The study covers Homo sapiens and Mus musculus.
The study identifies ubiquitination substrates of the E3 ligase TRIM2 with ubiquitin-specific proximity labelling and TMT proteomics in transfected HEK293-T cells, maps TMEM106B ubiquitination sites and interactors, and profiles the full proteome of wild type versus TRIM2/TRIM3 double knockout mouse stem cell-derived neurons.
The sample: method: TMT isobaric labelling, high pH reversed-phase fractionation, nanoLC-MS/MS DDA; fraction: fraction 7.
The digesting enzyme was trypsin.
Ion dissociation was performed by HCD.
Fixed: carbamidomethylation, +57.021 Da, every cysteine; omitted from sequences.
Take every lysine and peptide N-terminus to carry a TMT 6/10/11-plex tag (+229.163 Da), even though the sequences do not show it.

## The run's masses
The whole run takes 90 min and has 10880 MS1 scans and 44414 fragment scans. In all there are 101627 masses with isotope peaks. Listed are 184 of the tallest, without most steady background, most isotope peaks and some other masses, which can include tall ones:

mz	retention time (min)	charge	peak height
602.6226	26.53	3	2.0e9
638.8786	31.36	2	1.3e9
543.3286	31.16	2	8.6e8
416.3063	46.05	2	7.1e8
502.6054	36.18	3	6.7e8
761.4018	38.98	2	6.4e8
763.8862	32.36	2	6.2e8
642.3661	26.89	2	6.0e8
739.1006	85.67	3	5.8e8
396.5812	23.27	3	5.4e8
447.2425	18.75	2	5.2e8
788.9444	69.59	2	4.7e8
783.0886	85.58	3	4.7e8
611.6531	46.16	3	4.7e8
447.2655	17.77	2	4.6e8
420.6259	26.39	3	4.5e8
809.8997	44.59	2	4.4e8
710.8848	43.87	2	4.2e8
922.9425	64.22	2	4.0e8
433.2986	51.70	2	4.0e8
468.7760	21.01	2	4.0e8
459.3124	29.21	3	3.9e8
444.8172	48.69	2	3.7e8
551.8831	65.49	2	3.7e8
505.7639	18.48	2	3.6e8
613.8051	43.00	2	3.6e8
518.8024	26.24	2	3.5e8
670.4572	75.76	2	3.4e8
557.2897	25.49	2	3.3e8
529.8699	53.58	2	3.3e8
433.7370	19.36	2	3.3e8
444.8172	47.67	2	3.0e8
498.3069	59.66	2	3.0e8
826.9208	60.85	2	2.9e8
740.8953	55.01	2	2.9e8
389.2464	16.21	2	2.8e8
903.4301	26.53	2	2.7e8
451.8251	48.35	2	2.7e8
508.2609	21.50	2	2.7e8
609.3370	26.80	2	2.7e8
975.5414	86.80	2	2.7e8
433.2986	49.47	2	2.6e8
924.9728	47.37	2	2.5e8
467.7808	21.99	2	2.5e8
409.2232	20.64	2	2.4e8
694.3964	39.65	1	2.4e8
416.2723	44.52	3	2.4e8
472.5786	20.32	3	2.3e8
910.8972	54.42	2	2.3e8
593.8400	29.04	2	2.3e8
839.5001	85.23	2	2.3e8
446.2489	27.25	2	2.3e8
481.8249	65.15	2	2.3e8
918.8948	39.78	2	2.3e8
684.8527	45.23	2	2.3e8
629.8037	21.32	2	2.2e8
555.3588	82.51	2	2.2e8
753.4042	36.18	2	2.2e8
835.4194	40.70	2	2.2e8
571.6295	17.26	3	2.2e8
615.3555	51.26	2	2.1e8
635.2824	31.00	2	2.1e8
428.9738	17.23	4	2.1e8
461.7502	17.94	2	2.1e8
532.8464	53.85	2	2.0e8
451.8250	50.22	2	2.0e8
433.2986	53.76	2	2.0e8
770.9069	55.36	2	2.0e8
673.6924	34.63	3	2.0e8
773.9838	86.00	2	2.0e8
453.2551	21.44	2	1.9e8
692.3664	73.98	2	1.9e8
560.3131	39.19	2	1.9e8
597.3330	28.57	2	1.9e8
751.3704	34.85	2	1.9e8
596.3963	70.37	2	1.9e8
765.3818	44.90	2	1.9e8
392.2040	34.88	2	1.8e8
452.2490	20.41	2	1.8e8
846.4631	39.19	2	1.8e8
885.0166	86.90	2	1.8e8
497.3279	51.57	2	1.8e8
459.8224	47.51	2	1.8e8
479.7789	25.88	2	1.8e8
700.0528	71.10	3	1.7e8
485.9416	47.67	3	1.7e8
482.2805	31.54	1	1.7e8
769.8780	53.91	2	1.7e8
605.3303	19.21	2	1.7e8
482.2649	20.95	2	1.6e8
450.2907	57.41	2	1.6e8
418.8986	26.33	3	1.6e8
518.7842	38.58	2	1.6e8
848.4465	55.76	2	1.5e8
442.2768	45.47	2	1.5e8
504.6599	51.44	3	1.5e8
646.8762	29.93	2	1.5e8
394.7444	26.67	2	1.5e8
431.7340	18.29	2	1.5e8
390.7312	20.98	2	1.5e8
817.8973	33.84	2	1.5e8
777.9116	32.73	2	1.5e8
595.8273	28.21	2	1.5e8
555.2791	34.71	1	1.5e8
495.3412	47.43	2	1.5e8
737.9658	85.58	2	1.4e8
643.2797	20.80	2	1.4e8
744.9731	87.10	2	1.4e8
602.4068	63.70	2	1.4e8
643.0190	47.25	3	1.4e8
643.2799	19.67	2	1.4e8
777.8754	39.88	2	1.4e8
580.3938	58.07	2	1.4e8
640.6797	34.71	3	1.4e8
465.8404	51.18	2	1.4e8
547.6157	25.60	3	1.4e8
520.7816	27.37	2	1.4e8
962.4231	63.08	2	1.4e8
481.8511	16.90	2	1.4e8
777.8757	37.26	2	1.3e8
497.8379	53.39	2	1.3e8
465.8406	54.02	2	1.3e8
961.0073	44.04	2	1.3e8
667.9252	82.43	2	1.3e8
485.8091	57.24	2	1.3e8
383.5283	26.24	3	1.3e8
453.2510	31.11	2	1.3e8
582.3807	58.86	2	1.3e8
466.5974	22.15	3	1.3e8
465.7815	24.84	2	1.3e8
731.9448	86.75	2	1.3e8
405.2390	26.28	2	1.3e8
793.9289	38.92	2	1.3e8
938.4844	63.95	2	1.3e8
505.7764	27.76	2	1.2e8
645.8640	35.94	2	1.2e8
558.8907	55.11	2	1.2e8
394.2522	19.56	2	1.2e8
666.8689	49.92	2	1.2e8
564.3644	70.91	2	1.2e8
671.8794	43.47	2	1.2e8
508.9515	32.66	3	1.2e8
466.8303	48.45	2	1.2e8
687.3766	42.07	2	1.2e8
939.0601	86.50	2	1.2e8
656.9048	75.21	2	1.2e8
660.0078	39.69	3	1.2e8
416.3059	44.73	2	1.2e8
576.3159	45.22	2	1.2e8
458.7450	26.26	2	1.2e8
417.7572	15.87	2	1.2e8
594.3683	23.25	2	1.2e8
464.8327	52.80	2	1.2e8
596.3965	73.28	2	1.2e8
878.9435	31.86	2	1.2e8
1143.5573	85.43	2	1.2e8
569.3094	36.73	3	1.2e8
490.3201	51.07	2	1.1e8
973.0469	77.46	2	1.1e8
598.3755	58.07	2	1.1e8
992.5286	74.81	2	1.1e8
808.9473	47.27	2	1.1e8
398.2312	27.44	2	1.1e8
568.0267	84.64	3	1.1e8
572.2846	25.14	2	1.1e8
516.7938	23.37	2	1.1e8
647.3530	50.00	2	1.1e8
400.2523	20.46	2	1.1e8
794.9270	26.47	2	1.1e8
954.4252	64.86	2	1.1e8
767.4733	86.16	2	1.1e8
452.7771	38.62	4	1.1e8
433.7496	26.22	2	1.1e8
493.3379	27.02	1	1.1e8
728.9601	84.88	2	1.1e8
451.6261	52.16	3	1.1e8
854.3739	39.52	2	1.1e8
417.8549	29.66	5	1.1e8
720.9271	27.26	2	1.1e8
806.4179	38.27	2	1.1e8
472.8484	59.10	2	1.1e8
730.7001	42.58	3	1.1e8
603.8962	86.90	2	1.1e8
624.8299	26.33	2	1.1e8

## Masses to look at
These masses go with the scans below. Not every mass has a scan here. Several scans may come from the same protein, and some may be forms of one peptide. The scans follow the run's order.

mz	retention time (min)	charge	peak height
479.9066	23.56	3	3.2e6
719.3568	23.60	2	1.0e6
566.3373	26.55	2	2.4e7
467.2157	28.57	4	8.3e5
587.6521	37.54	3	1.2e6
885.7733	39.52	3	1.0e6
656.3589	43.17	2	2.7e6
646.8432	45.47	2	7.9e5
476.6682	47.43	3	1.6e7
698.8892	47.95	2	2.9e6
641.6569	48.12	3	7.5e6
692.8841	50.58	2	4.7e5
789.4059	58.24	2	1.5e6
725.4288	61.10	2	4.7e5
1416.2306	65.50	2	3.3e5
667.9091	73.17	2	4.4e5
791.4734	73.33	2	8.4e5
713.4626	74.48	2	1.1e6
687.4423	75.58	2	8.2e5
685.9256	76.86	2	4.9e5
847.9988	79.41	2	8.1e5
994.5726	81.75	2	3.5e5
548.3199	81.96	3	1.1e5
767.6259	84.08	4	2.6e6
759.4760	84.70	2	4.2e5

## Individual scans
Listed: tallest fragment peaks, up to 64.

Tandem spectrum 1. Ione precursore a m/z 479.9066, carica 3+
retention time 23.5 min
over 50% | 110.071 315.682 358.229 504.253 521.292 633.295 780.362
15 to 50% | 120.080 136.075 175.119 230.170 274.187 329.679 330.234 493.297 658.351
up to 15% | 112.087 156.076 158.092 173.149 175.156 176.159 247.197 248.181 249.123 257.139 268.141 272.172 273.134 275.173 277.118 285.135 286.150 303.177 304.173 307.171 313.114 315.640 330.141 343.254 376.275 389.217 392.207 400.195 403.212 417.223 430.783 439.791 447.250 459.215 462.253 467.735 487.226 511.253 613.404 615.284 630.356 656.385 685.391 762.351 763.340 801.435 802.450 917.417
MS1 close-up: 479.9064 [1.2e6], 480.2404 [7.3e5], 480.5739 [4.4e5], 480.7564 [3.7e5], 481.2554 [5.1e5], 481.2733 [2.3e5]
Fragment annotation:
175.119: y1 +R
303.177: y2 +Q
417.223: y3 +N
504.253: y4 +S
633.295: y5 +E
780.362: y6 +F
917.417: y7 +H
459.215: y7^2
358.229: b1 +Q
521.292: b2 +Y
658.351: b3 +H
329.679: b3^2
403.212: b4^2 +F
467.735: b5^2 +E
511.253: b6^2 +S
158.092: y1-NH3
286.150: y2-NH3
400.195: y3-NH3
487.226: y4-NH3
615.284: y5-H2O
762.351: y6-H2O
763.340: y6-NH3
330.234: a1
493.297: a2
630.356: a3
249.123: internal FE-CO
257.139: internal HF-CO
277.118: internal FE
285.135: internal HF
330.141: internal SNQ
110.071: immonium H
112.087: immonium R-NH3
120.080: immonium F
136.075: immonium Y
230.170: tag ion
Best candidate: QYHFESNQR
How sure: very high
From: Peroxisomal biogenesis factor 3 (Pex3, Q9QXY9)

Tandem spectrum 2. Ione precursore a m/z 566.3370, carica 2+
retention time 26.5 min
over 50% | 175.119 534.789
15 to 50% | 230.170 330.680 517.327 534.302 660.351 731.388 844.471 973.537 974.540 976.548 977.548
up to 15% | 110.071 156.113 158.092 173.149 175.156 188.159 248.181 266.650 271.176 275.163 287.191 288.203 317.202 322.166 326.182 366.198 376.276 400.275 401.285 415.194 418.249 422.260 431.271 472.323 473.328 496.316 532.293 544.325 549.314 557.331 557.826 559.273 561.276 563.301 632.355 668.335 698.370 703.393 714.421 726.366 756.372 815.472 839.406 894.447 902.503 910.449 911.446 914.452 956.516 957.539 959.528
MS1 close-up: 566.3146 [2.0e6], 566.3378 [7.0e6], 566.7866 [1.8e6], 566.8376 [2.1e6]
Fragment annotation:
175.119: y1 +R
288.203: y2 +I
401.285: y3 +I
472.323: y4 +A
714.421: y6 +NQ
815.472: y7 +T
317.202: b1 +S
418.249: b2 +T
532.293: b3 +N
660.351: b4 +Q
731.388: b5 +A
844.471: b6 +I
158.092: y1-NH3
271.176: y2-NH3
632.355: a4
703.393: a5
557.331: prec-H2O^2
557.826: prec-NH3^2
415.194: internal TNQA
230.170: tag ion
Best candidate: STNQAIIR
How sure: very high
From: Armadillo repeat-containing protein 10 (Armc10, Q9D0L7)

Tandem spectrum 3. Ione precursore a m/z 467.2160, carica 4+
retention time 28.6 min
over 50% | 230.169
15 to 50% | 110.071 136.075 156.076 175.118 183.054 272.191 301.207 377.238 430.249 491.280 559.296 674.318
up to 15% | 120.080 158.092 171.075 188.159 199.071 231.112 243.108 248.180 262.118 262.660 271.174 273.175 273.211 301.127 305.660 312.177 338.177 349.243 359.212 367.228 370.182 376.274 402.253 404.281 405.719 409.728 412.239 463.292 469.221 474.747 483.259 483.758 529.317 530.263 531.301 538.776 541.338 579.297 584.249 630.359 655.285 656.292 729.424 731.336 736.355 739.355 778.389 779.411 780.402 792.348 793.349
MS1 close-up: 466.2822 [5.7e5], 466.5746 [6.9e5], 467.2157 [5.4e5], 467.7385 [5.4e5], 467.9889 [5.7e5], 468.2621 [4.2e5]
Fragment annotation:
175.118: y1 +R
469.221: y3 +MY
584.249: y4 +D
655.285: y5 +A
792.348: y6 +H
377.238: b1 +F
491.280: b2 +N
158.092: y1-NH3
349.243: a1
110.071: immonium H
120.080: immonium F
136.075: immonium Y
230.169: tag ion
793.349: y6+i
Best candidate: FNTSEEHHADMYR
How sure: very high
From: 52 kDa repressor of the inhibitor of the protein kinase (Thap12, Q9CUX1)

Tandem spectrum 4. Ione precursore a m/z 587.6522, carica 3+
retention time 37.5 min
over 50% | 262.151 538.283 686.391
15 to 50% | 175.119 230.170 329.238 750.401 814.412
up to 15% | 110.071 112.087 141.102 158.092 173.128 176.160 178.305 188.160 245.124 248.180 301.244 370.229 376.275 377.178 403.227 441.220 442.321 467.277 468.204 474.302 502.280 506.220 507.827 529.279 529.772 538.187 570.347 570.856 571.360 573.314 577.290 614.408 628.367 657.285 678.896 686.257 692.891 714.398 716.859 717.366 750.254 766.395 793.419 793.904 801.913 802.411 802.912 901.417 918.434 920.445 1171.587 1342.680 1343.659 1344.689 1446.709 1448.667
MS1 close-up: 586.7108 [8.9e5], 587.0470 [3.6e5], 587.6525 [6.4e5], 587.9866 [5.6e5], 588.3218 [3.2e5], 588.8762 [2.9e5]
Fragment annotation:
175.119: y1 +R
262.151: y2 +S
377.178: y3 +D
506.220: y4 +E
538.283: y7^2 +PKD
716.859: y10^2 +IED
329.238: b1 +V
442.321: b2 +I
571.360: b3 +E
686.391: b4 +D
570.856: b6^2 +PK
628.367: b7^2 +D
692.891: b8^2 +E
750.401: b9^2 +D
158.092: y1-NH3
245.124: y2-NH3
529.279: y7-H2O^2
529.772: y7-NH3^2
301.244: a1
570.347: internal DPK
814.412: internal PKDED
112.087: immonium R-NH3
230.170: tag ion
717.366: y10^2+i
Best candidate: VIEDPKDEDSR
How sure: very high
From: tRNA (guanine(37)-N(1))-methyltransferase (Trmt5, Q9D0C4)

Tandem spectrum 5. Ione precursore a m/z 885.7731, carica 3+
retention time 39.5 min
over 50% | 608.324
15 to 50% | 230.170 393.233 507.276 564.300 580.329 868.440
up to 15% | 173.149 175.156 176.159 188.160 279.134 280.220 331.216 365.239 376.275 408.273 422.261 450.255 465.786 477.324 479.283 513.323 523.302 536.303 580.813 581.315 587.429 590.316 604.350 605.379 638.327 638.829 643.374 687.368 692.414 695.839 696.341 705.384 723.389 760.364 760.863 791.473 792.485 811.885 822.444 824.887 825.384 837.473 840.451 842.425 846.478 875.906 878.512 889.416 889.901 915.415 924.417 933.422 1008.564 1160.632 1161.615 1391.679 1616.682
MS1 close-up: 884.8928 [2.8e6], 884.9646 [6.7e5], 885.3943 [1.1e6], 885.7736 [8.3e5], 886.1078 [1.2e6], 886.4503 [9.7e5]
Fragment annotation:
376.275: y1 +K
477.324: y2 +T
605.379: y3 +Q
692.414: y4 +S
791.473: y5 +V
878.512: y6 +S
587.429: b1 +K
408.273: b3^2 +LD
465.786: b4^2 +D
523.302: b5^2 +D
1160.632: b6 +D
580.813: b6^2
638.327: b7^2 +D
695.839: b8^2 +D
760.364: b9^2 +E
824.887: b10^2 +E
889.416: b11^2 +E
924.417: b12-NH3^2
230.170: tag ion
581.315: b6^2+i
638.829: b7^2+i
Best candidate: KLDDDDDDEEESVSQTK
How sure: very high
From: RNA-binding protein 34 (Rbm34, Q8C5L7)

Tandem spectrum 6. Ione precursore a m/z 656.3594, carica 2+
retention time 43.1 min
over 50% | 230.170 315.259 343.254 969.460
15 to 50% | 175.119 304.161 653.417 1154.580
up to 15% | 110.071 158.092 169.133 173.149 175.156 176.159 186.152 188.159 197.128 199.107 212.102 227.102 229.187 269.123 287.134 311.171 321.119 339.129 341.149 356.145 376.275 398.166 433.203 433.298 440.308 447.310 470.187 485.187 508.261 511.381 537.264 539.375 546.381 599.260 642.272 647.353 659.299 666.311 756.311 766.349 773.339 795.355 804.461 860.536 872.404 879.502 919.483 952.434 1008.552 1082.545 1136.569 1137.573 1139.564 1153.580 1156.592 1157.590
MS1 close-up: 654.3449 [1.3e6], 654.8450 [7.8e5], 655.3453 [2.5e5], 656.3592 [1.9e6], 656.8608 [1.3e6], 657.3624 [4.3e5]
Fragment annotation:
175.119: y1 +R
304.161: y2 +E
433.203: y3 +E
659.299: y5 +PE
773.339: y6 +N
872.404: y7 +V
969.460: y8 +P
343.254: b1 +I
440.308: b2 +P
539.375: b3 +V
653.417: b4 +N
879.502: b6 +PE
1008.552: b7 +E
158.092: y1-NH3
287.134: y2-NH3
642.272: y5-NH3
756.311: y6-NH3
952.434: y8-NH3
315.259: a1
511.381: a3
647.353: prec-H2O^2
169.133: internal PV-CO
197.128: internal PV
199.107: internal PE-CO
212.102: internal NP
227.102: internal PE
311.171: internal PVN
356.145: internal PEE
470.187: internal NPEE
485.187: internal PEEE
537.264: internal PVNPE
666.311: internal PVNPEE
230.170: tag ion
Best candidate: IPVNPEEER
How sure: very high
From: RNA-binding protein 34 (Rbm34, Q8C5L7)

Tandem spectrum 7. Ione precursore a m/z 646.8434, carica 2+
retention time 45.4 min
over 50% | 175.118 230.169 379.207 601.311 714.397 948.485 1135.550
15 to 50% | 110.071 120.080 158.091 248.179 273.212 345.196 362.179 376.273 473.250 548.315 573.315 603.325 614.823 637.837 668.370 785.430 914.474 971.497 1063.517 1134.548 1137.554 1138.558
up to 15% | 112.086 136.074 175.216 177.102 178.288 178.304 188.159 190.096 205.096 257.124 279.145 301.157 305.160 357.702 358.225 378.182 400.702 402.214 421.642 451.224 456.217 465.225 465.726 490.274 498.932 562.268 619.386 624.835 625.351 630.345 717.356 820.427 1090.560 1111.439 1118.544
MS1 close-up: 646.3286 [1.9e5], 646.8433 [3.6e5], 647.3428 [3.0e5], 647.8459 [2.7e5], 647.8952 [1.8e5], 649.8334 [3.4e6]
Fragment annotation:
175.118: y1 +R
379.207: y3 +GF
820.427: y7
948.485: y9 +GA
345.196: b1 +N(+0.98)
402.214: b2 +G
473.250: b3 +A
601.311: b4 +Q
714.397: b5 +I
785.430: b6 +A
914.474: b7 +E
971.497: b8 +G
158.091: y1-NH3
305.160: y2-NH3
362.179: y3-NH3
573.315: a4
637.837: prec-H2O^2
177.102: internal GF-CO
205.096: internal GF
257.124: internal GAQ
112.086: immonium R-NH3
120.080: immonium F
230.169: tag ion
Best candidate: N(+0.98)GAQIAEGFR
How sure: very high
From: RNA-binding protein 34 (Rbm34, Q8C5L7)

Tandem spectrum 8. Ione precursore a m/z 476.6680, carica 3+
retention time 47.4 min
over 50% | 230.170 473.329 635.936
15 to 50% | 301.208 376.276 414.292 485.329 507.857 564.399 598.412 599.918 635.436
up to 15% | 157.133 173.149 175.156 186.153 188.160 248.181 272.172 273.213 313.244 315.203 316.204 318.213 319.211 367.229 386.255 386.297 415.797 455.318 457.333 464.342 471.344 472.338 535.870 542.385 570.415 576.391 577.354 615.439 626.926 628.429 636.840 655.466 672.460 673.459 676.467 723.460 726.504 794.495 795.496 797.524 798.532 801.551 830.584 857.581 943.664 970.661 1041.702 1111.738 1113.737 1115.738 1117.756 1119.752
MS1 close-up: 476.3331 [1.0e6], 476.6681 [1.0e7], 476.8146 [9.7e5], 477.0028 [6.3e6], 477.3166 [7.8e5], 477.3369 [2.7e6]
Fragment annotation:
376.276: y1 +K
473.329: y2 +P
830.584: y3 +K
415.797: y3^2
943.664: y4 +I
472.338: y4^2
507.857: y5^2 +A
564.399: y6^2 +L
301.208: b1 +A
414.292: b2 +L
485.329: b3 +A
598.412: b4 +I
455.318: y2-H2O
273.213: a1
386.297: a2
457.333: a3
570.415: a4
542.385: internal AIK
655.466: internal LAIK
230.170: tag ion
Best candidate: ALAIKPK
How sure: very high
From: Armadillo repeat-containing protein 10 (Armc10, Q9D0L7)

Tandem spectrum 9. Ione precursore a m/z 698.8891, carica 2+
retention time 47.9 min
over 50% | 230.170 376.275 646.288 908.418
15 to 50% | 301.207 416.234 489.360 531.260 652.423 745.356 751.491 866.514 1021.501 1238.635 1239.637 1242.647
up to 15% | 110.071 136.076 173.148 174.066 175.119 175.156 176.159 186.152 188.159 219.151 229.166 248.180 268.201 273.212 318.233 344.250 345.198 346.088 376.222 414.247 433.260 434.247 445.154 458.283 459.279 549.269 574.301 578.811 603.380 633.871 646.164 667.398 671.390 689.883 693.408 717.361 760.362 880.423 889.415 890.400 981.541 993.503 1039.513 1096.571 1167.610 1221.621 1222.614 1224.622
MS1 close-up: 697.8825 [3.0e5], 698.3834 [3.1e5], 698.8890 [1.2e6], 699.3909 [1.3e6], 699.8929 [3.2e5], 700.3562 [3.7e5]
Fragment annotation:
376.275: y1 +K
489.360: y2 +I
652.423: y3 +Y
751.491: y4 +V
866.514: y5 +D
981.541: y6 +D
1096.571: y7 +D
301.207: b1 +A
416.234: b2 +D
531.260: b3 +D
646.288: b4 +D
745.356: b5 +V
908.418: b6 +Y
1021.501: b7 +I
890.400: b6-H2O
273.212: a1
717.361: a5
880.423: a6
993.503: a7
689.883: prec-H2O^2
346.088: internal DDD
376.222: internal VYI
445.154: internal DDDV
136.076: immonium Y
230.170: tag ion
Best candidate: ADDDVYIK
How sure: very high
From: Chondroitin sulfate synthase 1 (Chsy1, Q6ZQ11) (or a close relative)

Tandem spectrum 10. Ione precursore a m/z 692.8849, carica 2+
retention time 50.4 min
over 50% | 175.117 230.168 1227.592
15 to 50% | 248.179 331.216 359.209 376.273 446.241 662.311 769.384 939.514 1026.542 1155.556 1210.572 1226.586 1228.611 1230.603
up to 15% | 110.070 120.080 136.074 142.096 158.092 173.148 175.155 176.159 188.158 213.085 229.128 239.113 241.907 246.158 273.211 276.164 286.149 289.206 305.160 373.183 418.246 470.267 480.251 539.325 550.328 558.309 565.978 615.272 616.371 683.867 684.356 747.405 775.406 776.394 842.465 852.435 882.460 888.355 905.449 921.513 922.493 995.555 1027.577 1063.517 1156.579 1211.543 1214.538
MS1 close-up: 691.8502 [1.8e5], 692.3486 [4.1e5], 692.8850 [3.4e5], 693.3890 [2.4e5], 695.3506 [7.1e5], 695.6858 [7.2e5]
Fragment annotation:
175.117: y1 +R
246.158: y2 +A
616.371: y6
842.465: y8 +PE
939.514: y9 +P
470.267: y9^2
1026.542: y10 +S
359.209: b1 +E
446.241: b2 +S
769.384: b5 +PPE
882.460: b6 +I
995.555: b7 +L
158.092: y1-NH3
229.128: y2-NH3
286.149: y3-NH3
373.183: y4-NH3
921.513: y9-H2O
922.493: y9-NH3
331.216: a1
418.246: a2
683.867: prec-H2O^2
684.356: prec-NH3^2
230.168: tag ion
Best candidate: ESPPEILSGAR
How sure: very high
From: Protein phosphatase 1 regulatory subunit 3F (Ppp1r3f, Q9JIG4)

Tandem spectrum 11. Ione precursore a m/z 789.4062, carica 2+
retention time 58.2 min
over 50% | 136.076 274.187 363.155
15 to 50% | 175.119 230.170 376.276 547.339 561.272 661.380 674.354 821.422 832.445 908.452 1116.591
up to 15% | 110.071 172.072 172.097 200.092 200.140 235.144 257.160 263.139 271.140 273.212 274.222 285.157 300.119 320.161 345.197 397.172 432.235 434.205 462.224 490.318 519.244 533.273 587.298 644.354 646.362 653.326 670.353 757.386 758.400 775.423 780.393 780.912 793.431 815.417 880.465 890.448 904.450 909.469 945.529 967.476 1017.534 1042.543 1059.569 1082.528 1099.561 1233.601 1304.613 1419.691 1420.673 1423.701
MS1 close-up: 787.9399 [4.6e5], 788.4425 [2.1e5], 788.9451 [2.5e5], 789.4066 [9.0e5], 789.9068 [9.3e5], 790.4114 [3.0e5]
Fragment annotation:
175.119: y1 +R
274.187: y2 +V
670.353: y6
757.386: y7 +S
904.450: y8 +F
1017.534: y9 +L
1233.601: y11 +SE
345.197: b1 +D
432.235: b2 +S
561.272: b3 +E
674.354: b4 +L
821.422: b5 +F
908.452: b6 +S
1304.613: b10
257.160: y2-NH3
653.326: y6-NH3
890.448: b6-H2O
533.273: a3
646.362: a4
793.431: a5
880.465: a6
780.393: prec-H2O^2
300.119: internal PSD
397.172: internal PPSD
230.170: tag ion
Best candidate: DSELFSPPSDVR
How sure: very high
From: tRNA (guanine(37)-N(1))-methyltransferase (Trmt5, Q9D0C4)

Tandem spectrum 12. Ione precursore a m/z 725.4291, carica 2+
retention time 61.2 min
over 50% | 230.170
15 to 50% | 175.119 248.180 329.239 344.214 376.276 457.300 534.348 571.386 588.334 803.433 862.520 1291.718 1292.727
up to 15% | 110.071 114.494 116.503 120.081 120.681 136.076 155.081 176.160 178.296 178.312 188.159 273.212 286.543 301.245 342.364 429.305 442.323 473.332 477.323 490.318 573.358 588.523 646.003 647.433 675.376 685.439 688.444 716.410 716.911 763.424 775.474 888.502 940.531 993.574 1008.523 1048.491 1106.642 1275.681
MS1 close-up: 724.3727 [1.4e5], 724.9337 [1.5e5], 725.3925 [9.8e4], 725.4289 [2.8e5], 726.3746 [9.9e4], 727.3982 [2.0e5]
Fragment annotation:
376.276: y1 +K
477.323: y2 +T
534.348: y3 +G
647.433: y4 +L
775.474: y5 +Q
862.520: y6 +S
993.574: y7 +M
1106.642: y8 +L
344.214: b1 +N
457.300: b2 +L
588.334: b3 +M
675.376: b4 +S
803.433: b5 +Q
429.305: a2
716.410: prec-H2O^2
716.911: prec-NH3^2
230.170: tag ion
Best candidate: NLMSQLGTK
How sure: very high
From: Syntaxin-12 (Stx12, Q9ER00)

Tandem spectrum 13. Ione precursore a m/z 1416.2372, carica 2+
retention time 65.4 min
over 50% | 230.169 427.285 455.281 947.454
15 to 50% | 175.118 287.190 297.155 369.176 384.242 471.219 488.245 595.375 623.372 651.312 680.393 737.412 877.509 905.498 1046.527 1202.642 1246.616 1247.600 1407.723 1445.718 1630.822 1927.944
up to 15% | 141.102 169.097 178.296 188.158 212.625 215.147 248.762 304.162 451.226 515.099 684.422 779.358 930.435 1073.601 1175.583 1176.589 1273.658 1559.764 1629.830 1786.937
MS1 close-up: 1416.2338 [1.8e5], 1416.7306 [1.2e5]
Fragment annotation:
175.118: y1 +R
304.162: y2 +E
488.245: y4 +PS
651.312: y5 +Y
779.358: y6 +Q
947.454: y8 +PA
1046.527: y9 +V
1175.583: y10 +E
1246.616: y11 +A
1445.718: y13 +AQ
1629.830: y15 +AL
287.190: b1 +G
384.242: b2 +P
455.281: b3 +A
623.372: b5 +PA
680.393: b6 +G
737.412: b7 +G
905.498: b9 +PA
1073.601: b11 +PA
1202.642: b12 +E
1273.658: b13 +A
471.219: y4-NH3
930.435: y8-NH3
427.285: a3
595.375: a5
877.509: a9
1407.723: prec-NH3^2
141.102: internal PA-CO
169.097: internal PA
297.155: internal PAQ
369.176: internal APAE
230.169: tag ion
1176.589: y10+i
1630.822: y15+i
Best candidate: GPAPAGGPAPAEALAQAEVPAQYPSER
How sure: high
From: Nischarin (Nisch, Q80TM9)

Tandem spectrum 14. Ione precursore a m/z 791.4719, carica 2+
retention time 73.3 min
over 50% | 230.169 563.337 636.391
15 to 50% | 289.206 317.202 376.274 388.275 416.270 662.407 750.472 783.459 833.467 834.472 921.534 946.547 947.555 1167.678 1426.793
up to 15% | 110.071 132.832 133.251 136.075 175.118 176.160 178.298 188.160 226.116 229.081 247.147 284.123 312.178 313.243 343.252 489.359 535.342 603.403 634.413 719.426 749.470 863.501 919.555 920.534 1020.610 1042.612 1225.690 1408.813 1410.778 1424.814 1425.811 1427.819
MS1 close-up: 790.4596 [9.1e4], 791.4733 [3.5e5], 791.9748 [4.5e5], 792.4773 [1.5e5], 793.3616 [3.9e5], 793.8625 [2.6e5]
Fragment annotation:
376.274: y1 +K
636.391: y3 +PY
749.470: y4 +L
920.534: y6 +GN
317.202: b1 +S
416.270: b2 +V
563.337: b3 +F
662.407: b4 +V
719.426: b5 +G
833.467: b6 +N
946.547: b7 +L
289.206: a1
388.275: a2
535.342: a3
634.413: a4
136.075: immonium Y
230.169: tag ion
834.472: b6+i
Best candidate: SVFVGNLPYK
How sure: very high
From: RNA-binding protein 34 (Rbm34, Q8C5L7)

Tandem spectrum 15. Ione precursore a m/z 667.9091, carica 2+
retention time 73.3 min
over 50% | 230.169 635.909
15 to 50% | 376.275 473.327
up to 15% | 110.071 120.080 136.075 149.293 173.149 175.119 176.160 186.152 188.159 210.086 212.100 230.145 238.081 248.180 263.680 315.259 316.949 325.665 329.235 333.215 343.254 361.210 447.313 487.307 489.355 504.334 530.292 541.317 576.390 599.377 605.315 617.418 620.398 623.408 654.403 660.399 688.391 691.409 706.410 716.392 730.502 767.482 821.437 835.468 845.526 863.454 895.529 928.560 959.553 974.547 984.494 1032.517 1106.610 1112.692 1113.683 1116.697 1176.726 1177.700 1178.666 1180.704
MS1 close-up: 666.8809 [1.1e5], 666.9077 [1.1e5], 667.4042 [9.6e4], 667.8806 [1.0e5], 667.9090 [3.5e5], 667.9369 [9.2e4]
Fragment annotation:
376.275: y1 +K
504.334: y2 +Q
617.418: y3 +L
730.502: y4 +L
845.526: y5 +D
343.254: b1 +L
605.315: b3 +M(+15.99)D
487.307: y2-NH3
928.560: y6-CH4SO
974.547: y6-H2O
541.317: b3-CH4SO
654.403: b4-CH4SO
767.482: b5-CH4SO
315.259: a1
635.909: prec-CH4SO^2
230.169: tag ion
Best candidate: LM(+15.99)DLLQK
How sure: very high
From: Probable ATP-dependent RNA helicase DDX41 (Ddx41, Q91VN6)

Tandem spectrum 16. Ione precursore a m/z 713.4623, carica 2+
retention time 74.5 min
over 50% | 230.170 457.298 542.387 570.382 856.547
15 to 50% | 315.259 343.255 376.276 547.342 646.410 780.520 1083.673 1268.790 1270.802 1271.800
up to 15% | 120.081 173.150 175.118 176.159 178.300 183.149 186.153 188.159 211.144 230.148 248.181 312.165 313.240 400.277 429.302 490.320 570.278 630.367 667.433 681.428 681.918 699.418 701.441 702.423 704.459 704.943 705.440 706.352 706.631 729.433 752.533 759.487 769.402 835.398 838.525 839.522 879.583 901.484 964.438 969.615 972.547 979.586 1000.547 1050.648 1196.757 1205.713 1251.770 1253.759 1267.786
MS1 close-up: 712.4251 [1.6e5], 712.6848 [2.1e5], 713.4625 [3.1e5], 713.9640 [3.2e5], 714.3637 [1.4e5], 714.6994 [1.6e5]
Fragment annotation:
376.276: y1 +K
490.320: y2 +N
547.342: y3 +G
646.410: y4 +V
759.487: y5 +I
856.547: y6 +P
1083.673: y9 +GGI
343.255: b1 +L
400.277: b2 +G
457.298: b3 +G
570.382: b4 +I
667.433: b5 +P
780.520: b6 +I
879.583: b7 +V
1050.648: b9 +GN
839.522: y6-NH3
315.259: a1
429.302: a3
542.387: a4
704.459: prec-H2O^2
183.149: internal IP-CO
211.144: internal IP
230.170: tag ion
Best candidate: LGGIPIVGNK
How sure: very high
From: Armadillo repeat-containing protein 10 (Armc10, Q9D0L7)

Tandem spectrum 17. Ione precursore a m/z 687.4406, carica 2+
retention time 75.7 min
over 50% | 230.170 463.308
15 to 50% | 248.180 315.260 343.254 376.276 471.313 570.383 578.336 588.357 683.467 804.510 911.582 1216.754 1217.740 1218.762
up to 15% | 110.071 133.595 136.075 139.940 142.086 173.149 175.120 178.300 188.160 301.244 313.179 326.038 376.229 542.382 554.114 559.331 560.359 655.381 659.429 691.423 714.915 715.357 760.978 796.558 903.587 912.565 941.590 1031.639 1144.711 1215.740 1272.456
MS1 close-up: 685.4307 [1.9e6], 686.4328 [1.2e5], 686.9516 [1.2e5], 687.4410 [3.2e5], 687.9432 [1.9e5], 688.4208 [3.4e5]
Fragment annotation:
376.276: y1 +K
463.308: y2 +S
578.336: y3 +D
691.423: y4 +I
804.510: y5 +L
903.587: y6 +V
1031.639: y7 +Q
343.254: b1 +L
471.313: b2 +Q
570.383: b3 +V
683.467: b4 +L
796.558: b5 +I
911.582: b6 +D
315.260: a1
542.382: a3
230.170: tag ion
Best candidate: LQVLIDSK
How sure: very high
From: U3 small nucleolar RNA-associated protein 6 homolog (Utp6, Q8VCY6)

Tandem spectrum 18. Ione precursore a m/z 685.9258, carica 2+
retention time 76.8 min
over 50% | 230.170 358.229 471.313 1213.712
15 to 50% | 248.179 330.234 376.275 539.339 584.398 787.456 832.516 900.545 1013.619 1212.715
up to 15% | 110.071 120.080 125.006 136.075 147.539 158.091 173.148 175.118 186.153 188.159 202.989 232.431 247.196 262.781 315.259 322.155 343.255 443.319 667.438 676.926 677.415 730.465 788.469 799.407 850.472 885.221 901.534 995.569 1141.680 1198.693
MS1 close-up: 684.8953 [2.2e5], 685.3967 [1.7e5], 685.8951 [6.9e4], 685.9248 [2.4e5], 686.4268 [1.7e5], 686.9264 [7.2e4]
Fragment annotation:
376.275: y1 +K
539.339: y2 +Y
787.456: y4 +TF
900.545: y5 +L
1013.619: y6 +L
358.229: b1 +Q
471.313: b2 +L
584.398: b3 +L
832.516: b5 +TF
995.569: b6 +Y
667.438: b4-H2O
330.234: a1
443.319: a2
676.926: prec-H2O^2
677.415: prec-NH3^2
120.080: immonium F
136.075: immonium Y
230.170: tag ion
Best candidate: QLLTFYK
How sure: high
From: Nischarin (Nisch, Q80TM9)

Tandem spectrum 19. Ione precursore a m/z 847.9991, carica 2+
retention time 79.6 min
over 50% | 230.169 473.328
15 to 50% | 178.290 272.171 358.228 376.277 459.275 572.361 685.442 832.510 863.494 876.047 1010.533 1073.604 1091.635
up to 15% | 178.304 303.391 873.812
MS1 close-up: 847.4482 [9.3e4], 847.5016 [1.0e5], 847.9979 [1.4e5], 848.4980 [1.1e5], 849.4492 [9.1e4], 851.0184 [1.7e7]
Fragment annotation:
376.277: y1 +K
473.328: y2 +P
863.494: y6
358.228: b1 +Q
459.275: b2 +T
572.361: b3 +L
685.442: b4 +L
832.510: b5 +F
1091.635: b8 +SAT
1073.604: b8-H2O
230.169: tag ion
Best candidate: QTLLFSATMPK
How sure: very high
From: Probable ATP-dependent RNA helicase DDX41 (Ddx41, Q91VN6)

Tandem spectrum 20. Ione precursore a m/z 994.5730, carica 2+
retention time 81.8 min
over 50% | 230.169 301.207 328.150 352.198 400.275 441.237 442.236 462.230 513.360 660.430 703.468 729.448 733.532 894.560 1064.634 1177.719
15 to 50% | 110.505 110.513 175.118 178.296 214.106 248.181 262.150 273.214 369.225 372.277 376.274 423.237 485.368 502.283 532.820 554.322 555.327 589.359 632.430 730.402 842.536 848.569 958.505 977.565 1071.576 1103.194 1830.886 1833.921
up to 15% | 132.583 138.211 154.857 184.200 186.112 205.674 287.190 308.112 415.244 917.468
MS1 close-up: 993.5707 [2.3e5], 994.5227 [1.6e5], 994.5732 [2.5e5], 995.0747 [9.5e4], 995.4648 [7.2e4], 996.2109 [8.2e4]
Fragment annotation: none
Best candidate: none found

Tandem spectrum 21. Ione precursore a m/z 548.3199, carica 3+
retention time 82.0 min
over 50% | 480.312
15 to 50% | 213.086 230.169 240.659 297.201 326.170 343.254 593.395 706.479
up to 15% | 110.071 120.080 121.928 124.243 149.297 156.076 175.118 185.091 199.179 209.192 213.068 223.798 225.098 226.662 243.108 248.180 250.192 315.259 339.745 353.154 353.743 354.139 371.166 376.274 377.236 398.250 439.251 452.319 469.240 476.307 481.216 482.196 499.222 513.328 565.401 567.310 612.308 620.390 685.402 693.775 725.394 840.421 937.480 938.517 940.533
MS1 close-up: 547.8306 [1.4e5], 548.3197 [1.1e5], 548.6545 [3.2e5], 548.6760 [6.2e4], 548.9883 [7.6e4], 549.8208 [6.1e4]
Fragment annotation:
156.076: y1 +H
243.108: y2 +S
371.166: y3 +Q
499.222: y4 +Q
612.308: y5 +L
725.394: y6 +L
840.421: y7 +D
469.240: y8^2 +P
343.254: b1 +I
480.312: b2 +H
240.659: b2^2
593.395: b3 +L
297.201: b3^2
706.479: b4 +L
353.743: b4^2
225.098: y2-H2O
353.154: y3-H2O
354.139: y3-NH3
481.216: y4-H2O
482.196: y4-NH3
315.259: a1
452.319: a2
565.401: a3
185.091: internal PD-CO
213.086: internal PD
326.170: internal LPD
439.251: internal LLPD
567.310: internal PDLLQ
110.071: immonium H
230.169: tag ion
Best candidate: IHLLPDLLQQSH
How sure: very high
From: non-specific serine/threonine protein kinase (mKIAA0687, Q6ZQ68)

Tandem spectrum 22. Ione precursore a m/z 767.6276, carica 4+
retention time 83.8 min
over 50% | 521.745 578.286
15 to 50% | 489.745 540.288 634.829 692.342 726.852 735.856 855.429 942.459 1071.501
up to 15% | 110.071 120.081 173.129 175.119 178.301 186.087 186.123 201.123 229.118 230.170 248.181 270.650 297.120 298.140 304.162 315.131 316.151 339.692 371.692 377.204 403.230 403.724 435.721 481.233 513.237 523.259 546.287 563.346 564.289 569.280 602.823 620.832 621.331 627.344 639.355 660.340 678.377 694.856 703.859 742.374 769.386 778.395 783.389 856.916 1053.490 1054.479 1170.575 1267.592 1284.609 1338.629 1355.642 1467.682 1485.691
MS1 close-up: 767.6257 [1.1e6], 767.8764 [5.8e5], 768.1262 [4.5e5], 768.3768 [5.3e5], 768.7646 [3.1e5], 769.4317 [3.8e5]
Fragment annotation:
175.119: y1 +R
304.162: y2 +E
403.230: y3 +V
540.288: y4 +H
270.650: y4^2
639.355: y5 +V
855.429: y7 +SE
942.459: y8 +S
1071.501: y9 +E
1170.575: y10 +V
1284.609: y11 +N
1355.642: y12 +A
377.204: b1 +M(+15.99)
627.344: b3 +IH
742.374: b4 +D
371.692: b4^2
435.721: b5^2 +Q
521.745: b7^2 +GD
578.286: b8^2 +L
634.829: b9^2 +I
692.342: b10^2 +D
735.856: b11^2 +S
856.916: b13^2 +IE
523.259: y4-NH3
1053.490: y9-H2O
1054.479: y9-NH3
1267.592: y11-NH3
1338.629: y12-NH3
1467.682: y13-NH3
563.346: b3-CH4SO
678.377: b4-CH4SO
513.237: b7-NH3^2
569.280: b8-H2O^2
726.852: b11-H2O^2
783.389: b12-H2O^2
173.129: internal SI-CO
186.087: internal QG
201.123: internal SI
229.118: internal DL
297.120: internal EAN-H2O
298.140: internal IDS-H2O
315.131: internal EAN
316.151: internal IDS
110.071: immonium H
230.170: tag ion
Best candidate: M(+15.99)IHDQGDLIDSIEANVESSEVHVER
How sure: very high
From: Syntaxin-12 (Stx12, Q9ER00)

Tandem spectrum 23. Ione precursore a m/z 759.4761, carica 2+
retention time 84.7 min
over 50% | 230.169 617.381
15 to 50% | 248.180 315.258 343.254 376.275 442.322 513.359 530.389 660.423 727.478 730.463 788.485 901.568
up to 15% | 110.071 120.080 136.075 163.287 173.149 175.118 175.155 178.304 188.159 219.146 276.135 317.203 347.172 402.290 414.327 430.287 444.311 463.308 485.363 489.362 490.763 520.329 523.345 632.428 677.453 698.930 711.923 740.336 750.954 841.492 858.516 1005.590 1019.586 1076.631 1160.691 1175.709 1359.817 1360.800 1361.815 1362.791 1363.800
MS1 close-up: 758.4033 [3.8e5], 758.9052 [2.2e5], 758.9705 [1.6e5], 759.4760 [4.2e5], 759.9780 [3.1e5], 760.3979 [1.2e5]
Fragment annotation:
376.275: y1 +K
463.308: y2 +S
520.329: y3 +G
617.381: y4 +P
730.463: y5 +L
858.516: y6 +Q
1005.590: y7 +F
1076.631: y8 +A
343.254: b1 +L
442.322: b2 +V
513.359: b3 +A
660.423: b4 +F
788.485: b5 +Q
901.568: b6 +L
841.492: y6-NH3
315.258: a1
414.327: a2
485.363: a3
632.428: a4
750.954: prec-NH3^2
276.135: internal FQ
347.172: internal AFQ
120.080: immonium F
230.169: tag ion
Best candidate: LVAFQLPGSK
How sure: very high
From: Chondroitin sulfate synthase 1 (Chsy1, Q6ZQ11)

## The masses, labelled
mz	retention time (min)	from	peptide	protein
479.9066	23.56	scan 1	QYHFESNQR	Pex3
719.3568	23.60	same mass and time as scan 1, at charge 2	QYHFESNQR	Pex3
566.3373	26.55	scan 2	STNQAIIR	Armc10
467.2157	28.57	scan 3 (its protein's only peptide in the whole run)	FNTSEEHHADMYR	Thap12 (rests on one peptide)
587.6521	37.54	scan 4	VIEDPKDEDSR	Trmt5
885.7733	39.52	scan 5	KLDDDDDDEEESVSQTK	Rbm34
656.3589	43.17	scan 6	IPVNPEEER	Rbm34
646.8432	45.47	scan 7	N(+0.98)GAQIAEGFR	Rbm34
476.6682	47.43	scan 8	ALAIKPK	Armc10
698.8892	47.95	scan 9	ADDDVYIK	Chsy1 (or a close relative)
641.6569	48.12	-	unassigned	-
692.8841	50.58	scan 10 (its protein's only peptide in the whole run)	ESPPEILSGAR	Ppp1r3f (rests on one peptide)
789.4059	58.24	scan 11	DSELFSPPSDVR	Trmt5
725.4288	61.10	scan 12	NLMSQLGTK	Stx12
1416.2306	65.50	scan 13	GPAPAGGPAPAEALAQAEVPAQYPSER	Nisch
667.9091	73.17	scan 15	LM(+15.99)DLLQK	Ddx41
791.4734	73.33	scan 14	SVFVGNLPYK	Rbm34
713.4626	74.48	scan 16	LGGIPIVGNK	Armc10
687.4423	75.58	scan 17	LQVLIDSK	Utp6
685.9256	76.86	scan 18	QLLTFYK	Nisch
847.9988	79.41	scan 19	QTLLFSATMPK	Ddx41
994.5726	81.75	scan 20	unassigned	-
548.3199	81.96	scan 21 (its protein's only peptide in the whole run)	IHLLPDLLQQSH	non-specific serine/threonine protein kinase (Q6ZQ68) (rests on one peptide)
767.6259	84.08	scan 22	M(+15.99)IHDQGDLIDSIEANVESSEVHVER	Stx12
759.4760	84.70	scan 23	LVAFQLPGSK	Chsy1

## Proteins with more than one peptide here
- Scans 2, 8 and 16: 3 peptides of Armadillo repeat-containing protein 10 (Armc10, Q9D0L7). These scans cover residues 91-98, 100-109 and 299-305 of its 306 residues.
- Scans 4 and 11: 2 peptides of tRNA (guanine(37)-N(1))-methyltransferase (Trmt5, Q9D0C4). These scans cover residues 62-73 and 119-129 of its 501 residues.
- Scans 5, 6, 7 and 14: 4 peptides of RNA-binding protein 34 (Rbm34, Q8C5L7). These scans cover residues 81-97, 176-184, 267-276 and 292-301 of its 442 residues.
- Scans 9 and 23: 2 peptides of Chondroitin sulfate synthase 1 (Chsy1, Q6ZQ11). These scans cover residues 169-176 and 513-522 of its 800 residues. 1 of the peptides could also come from a close relative.
- Scans 12 and 22: 2 peptides of Syntaxin-12 (Stx12, Q9ER00). These scans cover residues 45-53 and 208-232 of its 274 residues.
- Scans 13 and 18: 2 peptides of Nischarin (Nisch, Q80TM9). These scans cover residues 837-843 and 1173-1199 of its 1593 residues.
- Scans 15 and 19: 2 peptides of Probable ATP-dependent RNA helicase DDX41 (Ddx41, Q91VN6). These scans cover residues 324-330 and 370-380 of its 622 residues.